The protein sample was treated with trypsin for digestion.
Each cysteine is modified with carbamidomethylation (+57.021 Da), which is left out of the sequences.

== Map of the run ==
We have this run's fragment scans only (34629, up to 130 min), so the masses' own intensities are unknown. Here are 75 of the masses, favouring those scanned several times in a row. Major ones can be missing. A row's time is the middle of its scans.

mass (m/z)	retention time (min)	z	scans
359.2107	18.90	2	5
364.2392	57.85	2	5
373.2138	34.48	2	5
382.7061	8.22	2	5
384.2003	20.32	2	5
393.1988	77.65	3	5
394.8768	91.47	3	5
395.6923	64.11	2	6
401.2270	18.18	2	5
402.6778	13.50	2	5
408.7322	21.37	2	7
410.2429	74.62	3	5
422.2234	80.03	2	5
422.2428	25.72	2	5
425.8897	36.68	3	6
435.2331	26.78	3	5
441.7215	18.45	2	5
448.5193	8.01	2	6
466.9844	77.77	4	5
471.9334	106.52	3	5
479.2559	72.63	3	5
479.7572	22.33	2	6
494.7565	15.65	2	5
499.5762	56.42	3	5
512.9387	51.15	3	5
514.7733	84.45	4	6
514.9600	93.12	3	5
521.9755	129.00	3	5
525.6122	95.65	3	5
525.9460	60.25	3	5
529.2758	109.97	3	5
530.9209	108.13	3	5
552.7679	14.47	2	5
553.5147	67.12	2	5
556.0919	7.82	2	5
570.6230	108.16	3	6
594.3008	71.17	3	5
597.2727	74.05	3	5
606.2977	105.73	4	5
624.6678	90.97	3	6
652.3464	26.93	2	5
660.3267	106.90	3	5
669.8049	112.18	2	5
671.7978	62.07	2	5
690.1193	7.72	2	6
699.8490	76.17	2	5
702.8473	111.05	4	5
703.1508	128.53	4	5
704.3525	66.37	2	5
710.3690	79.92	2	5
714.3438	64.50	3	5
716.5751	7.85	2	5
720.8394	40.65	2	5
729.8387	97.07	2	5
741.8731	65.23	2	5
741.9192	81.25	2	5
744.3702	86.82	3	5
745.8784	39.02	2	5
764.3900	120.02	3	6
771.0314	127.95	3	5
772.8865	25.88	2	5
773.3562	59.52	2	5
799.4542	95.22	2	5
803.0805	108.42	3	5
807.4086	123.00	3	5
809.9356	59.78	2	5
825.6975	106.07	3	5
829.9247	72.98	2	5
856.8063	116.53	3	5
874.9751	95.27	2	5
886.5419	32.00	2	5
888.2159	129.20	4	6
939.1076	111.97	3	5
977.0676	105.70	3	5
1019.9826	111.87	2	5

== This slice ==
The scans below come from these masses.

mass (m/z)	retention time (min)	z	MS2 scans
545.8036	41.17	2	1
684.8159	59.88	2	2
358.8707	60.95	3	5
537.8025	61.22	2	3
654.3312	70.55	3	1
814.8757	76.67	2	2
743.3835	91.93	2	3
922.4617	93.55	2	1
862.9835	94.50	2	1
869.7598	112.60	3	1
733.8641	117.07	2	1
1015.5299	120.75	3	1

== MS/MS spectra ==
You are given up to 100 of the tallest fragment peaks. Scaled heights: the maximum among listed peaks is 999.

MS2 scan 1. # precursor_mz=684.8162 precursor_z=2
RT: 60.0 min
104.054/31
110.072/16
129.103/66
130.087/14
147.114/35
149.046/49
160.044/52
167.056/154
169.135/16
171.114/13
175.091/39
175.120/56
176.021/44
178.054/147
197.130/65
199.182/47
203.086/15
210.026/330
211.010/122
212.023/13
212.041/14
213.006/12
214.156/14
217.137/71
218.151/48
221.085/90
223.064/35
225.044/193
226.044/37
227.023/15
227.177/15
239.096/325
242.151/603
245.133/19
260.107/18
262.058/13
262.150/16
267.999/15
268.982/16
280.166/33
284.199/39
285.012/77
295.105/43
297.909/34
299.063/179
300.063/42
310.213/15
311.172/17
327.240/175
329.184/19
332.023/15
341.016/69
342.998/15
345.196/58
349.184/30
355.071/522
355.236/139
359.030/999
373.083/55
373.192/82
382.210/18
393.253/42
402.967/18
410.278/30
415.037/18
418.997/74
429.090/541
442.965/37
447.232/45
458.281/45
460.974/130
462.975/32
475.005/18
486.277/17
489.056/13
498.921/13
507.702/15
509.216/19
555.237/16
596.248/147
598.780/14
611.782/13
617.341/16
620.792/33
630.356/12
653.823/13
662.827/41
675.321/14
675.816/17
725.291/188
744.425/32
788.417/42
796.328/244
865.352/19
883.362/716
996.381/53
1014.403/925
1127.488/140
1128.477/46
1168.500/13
Assignments: 175.120 y(1), 262.150 y(2), 349.184 y(3), 509.216 y(4), 596.248 y(5), 725.291 y(6), 796.328 y(7), 883.362 y(8), 1014.403 y(9), 507.702 y(9)²⁺, 1127.488 y(10), 620.792 y(11)²⁺, 242.151 b(3), 355.236 b(4), 486.277 b(5), 865.352 y(8)-H2O, 555.237 y(10)-H2O²⁺, 611.782 y(11)-H2O²⁺, 214.156 a(3), 327.240 a(4), 458.281 a(5), 675.816 precursor-H2O²⁺, 284.199 int(GLI), 104.054 immonium M
Top hit: AGLIMSAESCSSR
Certainty: 99%
Alternatives: n/a

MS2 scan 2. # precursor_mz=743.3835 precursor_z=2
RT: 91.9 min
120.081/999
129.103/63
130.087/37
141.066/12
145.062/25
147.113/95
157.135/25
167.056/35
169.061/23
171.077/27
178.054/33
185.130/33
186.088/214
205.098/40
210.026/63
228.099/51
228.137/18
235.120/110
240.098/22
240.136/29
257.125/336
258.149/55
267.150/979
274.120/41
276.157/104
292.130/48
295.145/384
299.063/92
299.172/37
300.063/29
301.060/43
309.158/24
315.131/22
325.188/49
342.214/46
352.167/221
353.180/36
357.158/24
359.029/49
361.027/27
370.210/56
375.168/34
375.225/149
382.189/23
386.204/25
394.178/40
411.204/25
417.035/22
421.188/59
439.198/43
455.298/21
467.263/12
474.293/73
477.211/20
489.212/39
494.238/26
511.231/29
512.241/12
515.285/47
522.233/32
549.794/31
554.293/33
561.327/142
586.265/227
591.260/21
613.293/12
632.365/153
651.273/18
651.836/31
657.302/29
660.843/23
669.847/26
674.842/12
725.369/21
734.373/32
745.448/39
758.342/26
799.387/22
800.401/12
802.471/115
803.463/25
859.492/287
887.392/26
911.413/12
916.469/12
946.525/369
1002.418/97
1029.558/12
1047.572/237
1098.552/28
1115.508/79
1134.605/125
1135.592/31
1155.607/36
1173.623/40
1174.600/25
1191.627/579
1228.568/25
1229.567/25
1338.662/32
Assignments: 147.113 y(1), 276.157 y(2), 375.225 y(3), 474.293 y(4), 561.327 y(5), 632.365 y(6), 745.448 y(7), 802.471 y(8), 859.492 y(9), 946.525 y(10), 1047.572 y(11), 1134.605 y(12), 1191.627 y(13), 669.847 y(14)²⁺, 295.145 b(2), 352.167 b(3), 439.198 b(4), 129.103 y(1)-H2O, 130.087 y(1)-NH3, 258.149 y(2)-H2O, 1029.558 y(11)-H2O, 515.285 y(11)-H2O²⁺, 1173.623 y(13)-H2O, 1174.600 y(13)-NH3, 660.843 y(14)-H2O²⁺, 421.188 b(4)-H2O, 522.233 b(5)-H2O, 267.150 a(2), 411.204 a(4), 734.373 precursor-H2O²⁺, 145.062 int(GS), 157.135 int(LA-CO), 185.130 int(LA), 205.098 int(FG), 228.137 int(GGL), 274.120 int(FGS-H2O), 292.130 int(FGS), 299.172 int(GGLA), 120.081 immonium F
Top hit: FFGSTSGGLASVVEK
Certainty: 99%
Alternatives: n/a

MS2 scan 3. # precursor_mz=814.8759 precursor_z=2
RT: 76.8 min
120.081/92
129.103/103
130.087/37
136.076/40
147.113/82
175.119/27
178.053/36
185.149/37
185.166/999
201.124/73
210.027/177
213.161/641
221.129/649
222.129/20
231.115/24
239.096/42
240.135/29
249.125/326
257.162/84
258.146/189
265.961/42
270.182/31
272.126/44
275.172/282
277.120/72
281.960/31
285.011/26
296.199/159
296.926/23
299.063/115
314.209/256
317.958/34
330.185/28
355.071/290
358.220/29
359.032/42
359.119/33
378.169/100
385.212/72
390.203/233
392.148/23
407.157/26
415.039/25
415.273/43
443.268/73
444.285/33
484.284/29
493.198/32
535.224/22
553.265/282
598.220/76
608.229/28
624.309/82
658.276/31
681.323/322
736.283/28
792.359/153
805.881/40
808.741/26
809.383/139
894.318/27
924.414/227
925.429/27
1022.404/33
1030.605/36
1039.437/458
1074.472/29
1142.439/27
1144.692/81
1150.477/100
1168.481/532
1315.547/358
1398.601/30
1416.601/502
Assignments: 147.113 y(1), 275.172 y(2), 390.203 y(3), 553.265 y(4), 681.323 y(6), 809.383 y(7), 924.414 y(8), 1039.437 y(9), 1168.481 y(10), 1315.547 y(11), 658.276 y(11)²⁺, 1416.601 y(12), 213.161 b(2), 314.209 b(3), 129.103 y(1)-H2O, 130.087 y(1)-NH3, 257.162 y(2)-H2O, 258.146 y(2)-NH3, 792.359 y(7)-NH3, 1022.404 y(9)-NH3, 1150.477 y(10)-H2O, 1398.601 y(12)-H2O, 296.199 b(3)-H2O, 443.268 b(4)-H2O, 185.166 a(2), 805.881 precursor-H2O²⁺, 201.124 int(VT), 221.129 int(TF-CO), 231.115 int(TF-H2O), 249.125 int(TF), 277.120 int(FE), 359.119 int(DDQ), 378.169 int(TFE), 392.148 int(FED), 407.157 int(YDQ), 493.198 int(TFED), 120.081 immonium F, 136.076 immonium Y
Top hit: LVTFEDDQGAYDQK
Certainty: 99%
Alternatives: n/a

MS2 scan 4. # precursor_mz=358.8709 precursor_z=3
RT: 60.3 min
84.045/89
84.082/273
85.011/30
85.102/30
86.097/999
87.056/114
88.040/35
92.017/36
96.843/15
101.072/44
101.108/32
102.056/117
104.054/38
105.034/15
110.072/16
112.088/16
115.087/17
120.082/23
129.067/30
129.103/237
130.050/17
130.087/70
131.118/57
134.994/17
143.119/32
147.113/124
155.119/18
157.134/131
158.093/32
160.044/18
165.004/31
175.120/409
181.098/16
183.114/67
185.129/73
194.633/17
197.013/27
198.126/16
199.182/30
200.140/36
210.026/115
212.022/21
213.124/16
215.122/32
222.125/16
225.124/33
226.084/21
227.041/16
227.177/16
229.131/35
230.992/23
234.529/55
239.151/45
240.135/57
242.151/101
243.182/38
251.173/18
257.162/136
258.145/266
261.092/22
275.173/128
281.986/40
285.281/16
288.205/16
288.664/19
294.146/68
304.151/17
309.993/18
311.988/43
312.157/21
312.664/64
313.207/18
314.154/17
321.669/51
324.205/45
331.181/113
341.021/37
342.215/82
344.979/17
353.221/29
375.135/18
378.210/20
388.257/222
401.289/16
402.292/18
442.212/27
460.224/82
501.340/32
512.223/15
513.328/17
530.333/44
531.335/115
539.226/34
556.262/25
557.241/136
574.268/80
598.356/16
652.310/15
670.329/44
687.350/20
Assignments: 147.113 y(1), 275.173 y(2), 388.257 y(3), 194.633 y(3)²⁺, 501.340 y(4), 251.173 y(4)²⁺, 200.140 b(2), 331.181 b(3), 460.224 b(4), 574.268 b(5), 687.350 b(6), 129.103 y(1)-H2O, 130.087 y(1)-NH3, 257.162 y(2)-H2O, 258.145 y(2)-NH3, 598.356 y(5)-NH3, 183.114 b(2)-NH3, 314.154 b(3)-NH3, 442.212 b(4)-H2O, 556.262 b(5)-H2O, 557.241 b(5)-NH3, 670.329 b(6)-NH3, 101.108 a(1), 199.182 int(LL-CO), 227.177 int(LL), 242.151 int(LQ), 261.092 int(ME), 375.135 int(MEN), 84.045 immonium E-H2O, 84.082 immonium K-NH3, 86.097 immonium L/I, 87.056 immonium N, 101.072 immonium Q, 102.056 immonium E, 104.054 immonium M
Top hit: KAMENLLQK
Certainty: 99%
Alternatives: n/a

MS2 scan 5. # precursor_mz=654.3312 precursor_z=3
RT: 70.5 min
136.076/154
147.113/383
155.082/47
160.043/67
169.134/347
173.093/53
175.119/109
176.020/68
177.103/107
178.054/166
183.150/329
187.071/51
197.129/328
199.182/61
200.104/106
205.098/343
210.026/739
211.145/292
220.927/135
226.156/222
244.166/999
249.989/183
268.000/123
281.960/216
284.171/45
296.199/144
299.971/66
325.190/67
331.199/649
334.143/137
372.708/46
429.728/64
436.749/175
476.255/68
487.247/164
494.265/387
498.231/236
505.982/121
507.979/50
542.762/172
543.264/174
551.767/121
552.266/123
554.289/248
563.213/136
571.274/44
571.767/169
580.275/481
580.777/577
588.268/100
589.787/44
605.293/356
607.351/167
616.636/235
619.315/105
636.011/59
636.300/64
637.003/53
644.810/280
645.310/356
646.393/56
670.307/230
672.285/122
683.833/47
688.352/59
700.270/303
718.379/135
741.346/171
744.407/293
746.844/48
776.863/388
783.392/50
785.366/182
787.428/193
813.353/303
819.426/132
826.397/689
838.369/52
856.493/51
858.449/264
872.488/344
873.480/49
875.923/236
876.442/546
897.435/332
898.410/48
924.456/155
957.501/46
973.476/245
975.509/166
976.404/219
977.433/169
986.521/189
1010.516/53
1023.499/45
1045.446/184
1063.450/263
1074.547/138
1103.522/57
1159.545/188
Assignments: 147.113 y(1), 646.393 y(7), 872.488 y(9), 436.749 y(9)²⁺, 494.265 y(10)²⁺, 1074.547 y(11), 619.315 y(12)²⁺, 683.833 y(13)²⁺, 741.346 y(14)²⁺, 776.863 y(15)²⁺, 826.397 y(16)²⁺, 875.923 y(17)²⁺, 924.456 y(18)²⁺, 211.145 b(2), 183.150 a(2), 296.199 int(PVV), 136.076 immonium Y
Top hit: IPVVADEYSDPEKGSGAVK
Certainty: 99%
Alternatives: n/a
Probable co-eluting peptide: IKTSEEVAQVGTISANGEK, 3+, precursor 654.35. Ions: 605.293 y(6), 688.352 b(6), 718.379 y(7), 787.428 b(7), 819.426 y(8), 876.442 y(9), 975.509 y(10), 986.521 b(9)

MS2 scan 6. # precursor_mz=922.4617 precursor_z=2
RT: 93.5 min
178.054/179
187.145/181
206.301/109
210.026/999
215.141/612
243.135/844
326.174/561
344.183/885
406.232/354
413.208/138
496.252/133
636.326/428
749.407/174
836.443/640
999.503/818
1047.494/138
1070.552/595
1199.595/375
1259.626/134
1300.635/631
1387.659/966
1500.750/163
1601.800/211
Assignments: 406.232 y(4), 636.326 y(6), 749.407 y(7), 836.443 y(8), 999.503 y(9), 1070.552 y(10), 1199.595 y(11), 1300.635 y(12), 1387.659 y(13), 1500.750 y(14), 1601.800 y(15), 243.135 b(2), 344.183 b(3), 326.174 b(3)-H2O, 215.141 a(2)
Top hit: IETLSTEAYSLTEGTTK
Certainty: 99%
Alternatives: n/a

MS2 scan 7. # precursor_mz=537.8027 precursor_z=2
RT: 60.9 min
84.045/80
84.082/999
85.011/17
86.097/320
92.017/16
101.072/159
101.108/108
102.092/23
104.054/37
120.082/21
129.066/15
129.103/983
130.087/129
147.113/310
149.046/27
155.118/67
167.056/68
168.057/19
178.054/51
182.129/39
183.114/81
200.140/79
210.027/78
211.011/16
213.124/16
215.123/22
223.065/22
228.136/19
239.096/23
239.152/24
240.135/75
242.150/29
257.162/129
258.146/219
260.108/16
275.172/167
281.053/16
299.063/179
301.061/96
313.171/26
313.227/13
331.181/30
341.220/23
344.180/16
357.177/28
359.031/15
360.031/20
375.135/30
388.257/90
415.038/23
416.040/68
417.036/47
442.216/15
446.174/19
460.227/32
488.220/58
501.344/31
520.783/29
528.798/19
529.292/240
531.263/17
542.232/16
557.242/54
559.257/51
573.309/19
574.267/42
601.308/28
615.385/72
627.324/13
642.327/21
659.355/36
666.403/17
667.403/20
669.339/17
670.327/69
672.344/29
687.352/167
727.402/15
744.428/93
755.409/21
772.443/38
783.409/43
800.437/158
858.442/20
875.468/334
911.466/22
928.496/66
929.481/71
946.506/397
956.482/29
Same neutral mass as scan 4, at another charge. The peaks in common include scan 4's b(3), b(4), b(5), b(6), y(1), y(2), y(3) and y(4).
Assignments: 147.113 y(1), 275.172 y(2), 388.257 y(3), 501.344 y(4), 615.385 y(5), 744.428 y(6), 875.468 y(7), 946.506 y(8), 200.140 b(2), 331.181 b(3), 460.227 b(4), 574.267 b(5), 687.352 b(6), 344.180 b(6)²⁺, 800.437 b(7), 928.496 b(8), 129.103 y(1)-H2O, 130.087 y(1)-NH3, 257.162 y(2)-H2O, 258.146 y(2)-NH3, 727.402 y(6)-NH3, 858.442 y(7)-NH3, 929.481 y(8)-NH3, 182.129 b(2)-H2O, 183.114 b(2)-NH3, 313.171 b(3)-H2O, 442.216 b(4)-H2O, 557.242 b(5)-NH3, 669.339 b(6)-H2O, 670.327 b(6)-NH3, 783.409 b(7)-NH3, 911.466 b(8)-NH3, 101.108 a(1), 659.355 a(6), 772.443 a(7), 528.798 precursor-H2O²⁺, 529.292 precursor-NH3²⁺, 228.136 int(NL), 242.150 int(LQ), 341.220 int(NLL), 357.177 int(ENL), 375.135 int(MEN), 446.174 int(AMEN), 488.220 int(MENL), 84.045 immonium E-H2O, 84.082 immonium K-NH3, 86.097 immonium L/I, 101.072 immonium Q, 104.054 immonium M
Top hit: KAMENLLQK
Certainty: 99%
Alternatives: n/a

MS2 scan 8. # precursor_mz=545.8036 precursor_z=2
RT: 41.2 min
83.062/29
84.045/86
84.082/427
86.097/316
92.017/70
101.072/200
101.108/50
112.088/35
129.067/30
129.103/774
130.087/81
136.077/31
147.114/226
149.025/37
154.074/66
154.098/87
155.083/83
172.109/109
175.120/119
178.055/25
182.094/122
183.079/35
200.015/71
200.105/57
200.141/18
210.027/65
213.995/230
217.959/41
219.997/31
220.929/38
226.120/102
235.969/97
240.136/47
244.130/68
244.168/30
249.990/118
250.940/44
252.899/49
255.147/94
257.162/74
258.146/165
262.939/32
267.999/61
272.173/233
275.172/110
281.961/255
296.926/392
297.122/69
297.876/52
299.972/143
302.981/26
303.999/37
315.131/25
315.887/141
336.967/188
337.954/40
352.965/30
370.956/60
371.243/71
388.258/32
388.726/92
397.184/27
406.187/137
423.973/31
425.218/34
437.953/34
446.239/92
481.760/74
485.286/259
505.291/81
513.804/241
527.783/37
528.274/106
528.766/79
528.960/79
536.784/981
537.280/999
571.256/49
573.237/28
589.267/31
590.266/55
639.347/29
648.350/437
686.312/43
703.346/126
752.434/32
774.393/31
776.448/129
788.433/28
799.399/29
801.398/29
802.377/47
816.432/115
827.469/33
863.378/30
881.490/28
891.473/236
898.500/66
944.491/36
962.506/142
Relative to scan 4, the neutral mass is about 16.00 Da heavier. Shared peaks include scan 4's b(2), y(1), y(2) and y(3). Shifted by that mass: scan 4's b(5) to 590.266, b(6) to 703.346.
Assignments: 147.114 y(1), 275.172 y(2), 388.258 y(3), 891.473 y(7), 446.239 y(7)²⁺, 962.506 y(8), 481.760 y(8)²⁺, 200.141 b(2), 590.266 b(5), 703.346 b(6), 816.432 b(7), 944.491 b(8), 129.103 y(1)-H2O, 130.087 y(1)-NH3, 257.162 y(2)-H2O, 258.146 y(2)-NH3, 827.469 y(7)-CH4SO, 573.237 b(5)-NH3, 639.347 b(6)-CH4SO, 686.312 b(6)-NH3, 752.434 b(7)-CH4SO, 799.399 b(7)-NH3, 101.108 a(1), 513.804 precursor-CH4SO²⁺, 537.280 precursor-NH3²⁺, 84.045 immonium E-H2O, 84.082 immonium K-NH3, 86.097 immonium L/I, 101.072 immonium Q
Top hit: KAM(ox)ENLLQK
Certainty: 90%
Alternatives: n/a
Probable co-eluting peptide: QADKYNVPR, 2+, precursor 545.78. Ions: 175.120 y(1), 200.105 b(2), 272.173 y(2), 315.131 b(3), 371.243 y(3), 485.286 y(4), 648.350 y(5), 776.448 y(6)

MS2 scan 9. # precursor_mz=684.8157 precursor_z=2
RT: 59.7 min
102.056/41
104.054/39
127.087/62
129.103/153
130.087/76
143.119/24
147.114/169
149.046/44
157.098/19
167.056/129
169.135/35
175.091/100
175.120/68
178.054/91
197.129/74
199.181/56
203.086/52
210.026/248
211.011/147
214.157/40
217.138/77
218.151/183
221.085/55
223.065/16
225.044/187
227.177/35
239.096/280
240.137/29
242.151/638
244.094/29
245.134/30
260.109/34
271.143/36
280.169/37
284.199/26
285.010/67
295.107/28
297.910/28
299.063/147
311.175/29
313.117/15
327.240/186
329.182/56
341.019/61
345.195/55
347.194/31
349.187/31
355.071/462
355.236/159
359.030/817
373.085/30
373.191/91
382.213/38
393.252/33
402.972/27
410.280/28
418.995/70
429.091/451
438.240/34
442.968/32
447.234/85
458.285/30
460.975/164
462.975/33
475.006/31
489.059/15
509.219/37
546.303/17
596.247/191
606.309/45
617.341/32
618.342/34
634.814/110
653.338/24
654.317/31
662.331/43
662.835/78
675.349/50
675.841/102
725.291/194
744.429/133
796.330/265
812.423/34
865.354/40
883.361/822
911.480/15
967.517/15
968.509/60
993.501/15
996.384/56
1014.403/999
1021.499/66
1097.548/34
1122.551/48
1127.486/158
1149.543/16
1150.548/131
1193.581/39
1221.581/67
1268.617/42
Same precursor as scan 1 and at about the same time. Recurring here: scan 1's y(3), y(4), y(5), y(6), y(7), y(8), y(9) and y(10).
Assignments: 175.120 y(1), 349.187 y(3), 509.219 y(4), 596.247 y(5), 725.291 y(6), 796.330 y(7), 883.361 y(8), 1014.403 y(9), 1127.486 y(10), 242.151 b(3), 355.236 b(4), 865.354 y(8)-H2O, 996.384 y(9)-H2O, 214.157 a(3), 327.240 a(4), 284.199 int(GLI), 102.056 immonium E, 104.054 immonium M
Top hit: AGLIMSAESCSSR
Certainty: 99%
Alternatives: n/a

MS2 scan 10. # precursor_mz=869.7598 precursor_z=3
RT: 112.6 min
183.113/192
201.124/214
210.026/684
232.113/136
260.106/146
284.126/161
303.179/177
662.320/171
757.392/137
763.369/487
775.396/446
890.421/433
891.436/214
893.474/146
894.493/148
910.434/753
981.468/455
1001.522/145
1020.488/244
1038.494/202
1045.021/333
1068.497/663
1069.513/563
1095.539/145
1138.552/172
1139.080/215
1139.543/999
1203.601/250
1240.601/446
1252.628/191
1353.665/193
Assignments: 303.179 y(2), 662.320 y(5), 763.369 y(6), 910.434 y(7), 981.468 y(8), 1068.497 y(9), 1139.543 y(10), 1252.628 y(11), 1138.552 y(22)²⁺, 201.124 b(2), 775.396 b(8), 1240.601 b(13), 1353.665 b(14), 183.113 b(2)-H2O, 757.392 b(8)-H2O
Top hit: VTESTSGIGEHAALIASAFTETEQR at M+2
Certainty: 90%
Alternatives: n/a

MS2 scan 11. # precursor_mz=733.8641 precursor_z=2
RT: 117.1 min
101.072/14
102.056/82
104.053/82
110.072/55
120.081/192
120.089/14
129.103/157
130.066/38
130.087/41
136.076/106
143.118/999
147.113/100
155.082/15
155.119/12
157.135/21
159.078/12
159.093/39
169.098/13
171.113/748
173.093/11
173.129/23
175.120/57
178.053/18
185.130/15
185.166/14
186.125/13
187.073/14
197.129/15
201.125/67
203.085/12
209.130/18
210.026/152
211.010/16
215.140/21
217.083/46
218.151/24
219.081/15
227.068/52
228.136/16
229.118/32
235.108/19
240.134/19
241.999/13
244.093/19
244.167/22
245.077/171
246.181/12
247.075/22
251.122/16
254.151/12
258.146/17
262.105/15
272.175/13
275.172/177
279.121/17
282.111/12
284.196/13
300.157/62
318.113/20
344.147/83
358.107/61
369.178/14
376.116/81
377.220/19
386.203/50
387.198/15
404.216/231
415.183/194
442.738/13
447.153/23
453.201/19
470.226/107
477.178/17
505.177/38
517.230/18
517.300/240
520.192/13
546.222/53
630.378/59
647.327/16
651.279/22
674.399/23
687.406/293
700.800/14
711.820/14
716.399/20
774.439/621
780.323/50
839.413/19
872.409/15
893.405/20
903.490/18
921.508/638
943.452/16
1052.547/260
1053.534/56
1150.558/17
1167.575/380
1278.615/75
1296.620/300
Assignments: 147.113 y(1), 218.151 y(2), 275.172 y(3), 404.216 y(4), 517.300 y(5), 687.406 y(7), 774.439 y(8), 921.508 y(9), 1052.547 y(10), 1167.575 y(11), 1296.620 y(12), 171.113 b(2), 300.157 b(3), 415.183 b(4), 546.222 b(5), 780.323 b(7), 129.103 y(1)-H2O, 130.087 y(1)-NH3, 201.125 y(2)-NH3, 258.146 y(3)-NH3, 386.203 y(4)-H2O, 903.490 y(9)-H2O, 1150.558 y(11)-NH3, 1278.615 y(12)-H2O, 143.118 a(2), 159.078 int(EG-CO), 187.073 int(EG), 217.083 int(ED-CO), 219.081 int(DM-CO), 227.068 int(ED-H2O), 229.118 int(VE), 235.108 int(FS), 245.077 int(ED), 247.075 int(DM), 284.196 int(GII), 344.147 int(VED), 358.107 int(EDM-H2O), 376.116 int(EDM), 102.056 immonium E, 104.053 immonium M, 120.081 immonium F
Top hit: AVEDMFSGIIEGAK
Certainty: 99%
Alternatives: n/a

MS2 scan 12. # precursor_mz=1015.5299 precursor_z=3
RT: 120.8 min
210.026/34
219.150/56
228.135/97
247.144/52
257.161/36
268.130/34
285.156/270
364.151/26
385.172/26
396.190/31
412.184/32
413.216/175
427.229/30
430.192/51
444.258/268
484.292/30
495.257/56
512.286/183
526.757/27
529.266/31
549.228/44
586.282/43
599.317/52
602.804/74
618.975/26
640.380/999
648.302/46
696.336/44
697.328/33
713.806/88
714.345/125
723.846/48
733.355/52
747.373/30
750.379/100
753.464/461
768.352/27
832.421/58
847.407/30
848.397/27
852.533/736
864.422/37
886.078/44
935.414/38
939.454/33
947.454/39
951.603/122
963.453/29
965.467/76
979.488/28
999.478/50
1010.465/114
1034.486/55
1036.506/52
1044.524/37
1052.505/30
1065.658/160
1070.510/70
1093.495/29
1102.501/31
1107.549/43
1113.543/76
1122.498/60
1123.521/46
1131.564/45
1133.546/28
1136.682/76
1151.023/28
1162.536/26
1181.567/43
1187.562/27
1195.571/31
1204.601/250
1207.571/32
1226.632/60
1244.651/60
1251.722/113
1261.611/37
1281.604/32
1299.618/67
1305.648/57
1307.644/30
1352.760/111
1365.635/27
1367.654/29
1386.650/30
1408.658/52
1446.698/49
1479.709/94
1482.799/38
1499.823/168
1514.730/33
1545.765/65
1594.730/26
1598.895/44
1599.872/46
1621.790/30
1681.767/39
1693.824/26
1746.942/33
Assignments: 444.258 y(4), 640.380 y(6), 753.464 y(7), 852.533 y(8), 951.603 y(9), 1136.682 y(11), 1352.760 y(13), 1499.823 y(14), 1598.895 y(15), 285.156 b(3), 413.216 b(4), 512.286 b(5), 599.317 b(6), 714.345 b(7), 999.478 b(10), 1070.510 b(11), 1299.618 b(13), 1446.698 b(14), 1545.765 b(15), 427.229 y(4)-NH3, 1482.799 y(14)-NH3, 268.130 b(3)-NH3, 396.190 b(4)-NH3, 495.257 b(5)-NH3, 696.336 b(7)-H2O, 1052.505 b(11)-H2O, 1281.604 b(13)-H2O, 257.161 a(3), 484.292 a(5), 219.150 int(FV-CO), 228.135 int(VQ), 247.144 int(FV), 364.151 int(FTD), 430.192 int(QVSD), 586.282 int(PSTATQ)
Top hit: NAVQVSDPSTATQFVFTDANVVIPVPTAR
Certainty: 99%
Alternatives: n/a

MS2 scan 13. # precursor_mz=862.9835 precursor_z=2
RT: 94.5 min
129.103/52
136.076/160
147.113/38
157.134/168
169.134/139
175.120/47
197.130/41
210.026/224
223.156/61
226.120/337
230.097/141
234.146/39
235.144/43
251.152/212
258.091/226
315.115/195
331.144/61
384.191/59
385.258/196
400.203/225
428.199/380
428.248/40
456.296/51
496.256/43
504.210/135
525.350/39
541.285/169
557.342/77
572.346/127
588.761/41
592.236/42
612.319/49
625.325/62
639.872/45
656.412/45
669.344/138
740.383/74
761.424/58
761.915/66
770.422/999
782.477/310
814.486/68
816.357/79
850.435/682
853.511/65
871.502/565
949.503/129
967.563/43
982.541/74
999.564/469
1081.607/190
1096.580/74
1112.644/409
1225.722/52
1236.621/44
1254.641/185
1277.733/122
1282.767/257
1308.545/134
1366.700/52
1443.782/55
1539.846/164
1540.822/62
Assignments: 175.120 y(1), 385.258 y(3), 456.296 y(4), 557.342 y(5), 656.412 y(6), 814.486 y(8), 871.502 y(9), 999.564 y(10), 1112.644 y(11), 1225.722 y(12), 1282.767 y(13), 1539.846 y(15), 770.422 y(15)²⁺, 612.319 b(6), 982.541 y(10)-NH3, 761.424 y(15)-H2O²⁺, 761.915 y(15)-NH3²⁺, 949.503 b(10)-H2O, 157.134 a(2), 230.097 int(PC-CO), 258.091 int(PC), 315.115 int(PCG), 331.144 int(CGL), 428.199 int(IPCG), 541.285 int(PCGLL), 669.344 int(PCGLLQ)
Top hit: AIPCGLLQGGTVTAPIR at M+1
Certainty: 99%
Alternatives: n/a

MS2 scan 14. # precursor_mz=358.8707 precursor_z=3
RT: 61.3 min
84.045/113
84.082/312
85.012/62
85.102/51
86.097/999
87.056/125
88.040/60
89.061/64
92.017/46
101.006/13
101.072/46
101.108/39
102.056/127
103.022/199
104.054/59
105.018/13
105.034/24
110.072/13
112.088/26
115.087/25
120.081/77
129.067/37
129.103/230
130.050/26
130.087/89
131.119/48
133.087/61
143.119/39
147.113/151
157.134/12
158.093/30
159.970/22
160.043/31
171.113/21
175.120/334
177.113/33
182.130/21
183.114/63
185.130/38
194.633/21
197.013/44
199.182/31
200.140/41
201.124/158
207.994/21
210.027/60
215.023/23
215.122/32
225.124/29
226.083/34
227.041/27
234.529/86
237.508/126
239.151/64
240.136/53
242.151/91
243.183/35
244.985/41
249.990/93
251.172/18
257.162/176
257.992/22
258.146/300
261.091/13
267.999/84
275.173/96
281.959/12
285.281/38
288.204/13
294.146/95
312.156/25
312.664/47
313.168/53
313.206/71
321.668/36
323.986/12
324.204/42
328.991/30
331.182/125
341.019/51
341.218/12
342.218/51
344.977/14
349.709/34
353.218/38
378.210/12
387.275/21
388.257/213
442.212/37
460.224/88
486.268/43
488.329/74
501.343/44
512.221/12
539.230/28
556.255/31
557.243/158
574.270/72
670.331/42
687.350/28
Same neutral mass as scan 7, in a different charge state and at about the same time. Recurring here: that scan's b(3), b(4), b(5), b(6), y(1), y(2), y(3) and y(4).
Assignments: 147.113 y(1), 275.173 y(2), 388.257 y(3), 194.633 y(3)²⁺, 501.343 y(4), 251.172 y(4)²⁺, 200.140 b(2), 331.182 b(3), 460.224 b(4), 574.270 b(5), 687.350 b(6), 129.103 y(1)-H2O, 130.087 y(1)-NH3, 257.162 y(2)-H2O, 258.146 y(2)-NH3, 182.130 b(2)-H2O, 183.114 b(2)-NH3, 313.168 b(3)-H2O, 442.212 b(4)-H2O, 556.255 b(5)-H2O, 557.243 b(5)-NH3, 670.331 b(6)-NH3, 101.108 a(1), 341.218 int(NLL), 84.045 immonium E-H2O, 84.082 immonium K-NH3, 86.097 immonium L/I, 87.056 immonium N, 101.072 immonium Q, 102.056 immonium E, 104.054 immonium M
Top hit: KAMENLLQK
Certainty: 99%
Alternatives: n/a

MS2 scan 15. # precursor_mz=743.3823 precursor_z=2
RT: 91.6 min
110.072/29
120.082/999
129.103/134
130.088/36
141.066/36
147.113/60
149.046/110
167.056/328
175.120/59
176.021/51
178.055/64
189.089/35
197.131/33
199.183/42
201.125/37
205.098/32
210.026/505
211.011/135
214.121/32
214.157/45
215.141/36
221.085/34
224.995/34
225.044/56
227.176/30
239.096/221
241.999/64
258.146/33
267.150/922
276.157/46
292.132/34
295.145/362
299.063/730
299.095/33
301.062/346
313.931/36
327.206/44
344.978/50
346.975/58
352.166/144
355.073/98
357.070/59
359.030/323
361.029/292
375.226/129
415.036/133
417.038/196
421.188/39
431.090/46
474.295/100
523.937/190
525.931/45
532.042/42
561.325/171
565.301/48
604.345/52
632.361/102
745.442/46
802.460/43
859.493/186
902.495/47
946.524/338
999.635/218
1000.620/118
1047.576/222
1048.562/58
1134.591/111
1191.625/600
Same precursor as scan 2 and at about the same time. Shared peaks include scan 2's y(6), y(7), y(8), y(9), y(10), y(11), y(12) and y(13).
Assignments: 147.113 y(1), 276.157 y(2), 375.226 y(3), 474.295 y(4), 561.325 y(5), 632.361 y(6), 745.442 y(7), 802.460 y(8), 859.493 y(9), 946.524 y(10), 1047.576 y(11), 1134.591 y(12), 1191.625 y(13), 295.145 b(2), 352.166 b(3), 129.103 y(1)-H2O, 130.088 y(1)-NH3, 258.146 y(2)-H2O, 421.188 b(4)-H2O, 267.150 a(2), 189.089 int(ST), 205.098 int(FG), 292.132 int(FGS), 120.082 immonium F
Top hit: FFGSTSGGLASVVEK
Certainty: 99%
Alternatives: n/a

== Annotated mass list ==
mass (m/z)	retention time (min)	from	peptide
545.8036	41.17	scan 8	KAM(ox)ENLLQK
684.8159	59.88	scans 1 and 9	AGLIMSAESCSSR
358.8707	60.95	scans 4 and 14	KAMENLLQK
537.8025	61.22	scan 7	KAMENLLQK
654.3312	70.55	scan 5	IPVVADEYSDPEKGSGAVK
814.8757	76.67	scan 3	LVTFEDDQGAYDQK
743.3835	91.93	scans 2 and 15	FFGSTSGGLASVVEK
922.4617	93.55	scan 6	IETLSTEAYSLTEGTTK
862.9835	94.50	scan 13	AIPCGLLQGGTVTAPIR at M+1
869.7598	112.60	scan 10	VTESTSGIGEHAALIASAFTETEQR at M+2
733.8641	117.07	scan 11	AVEDMFSGIIEGAK
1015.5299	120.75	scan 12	NAVQVSDPSTATQFVFTDANVVIPVPTAR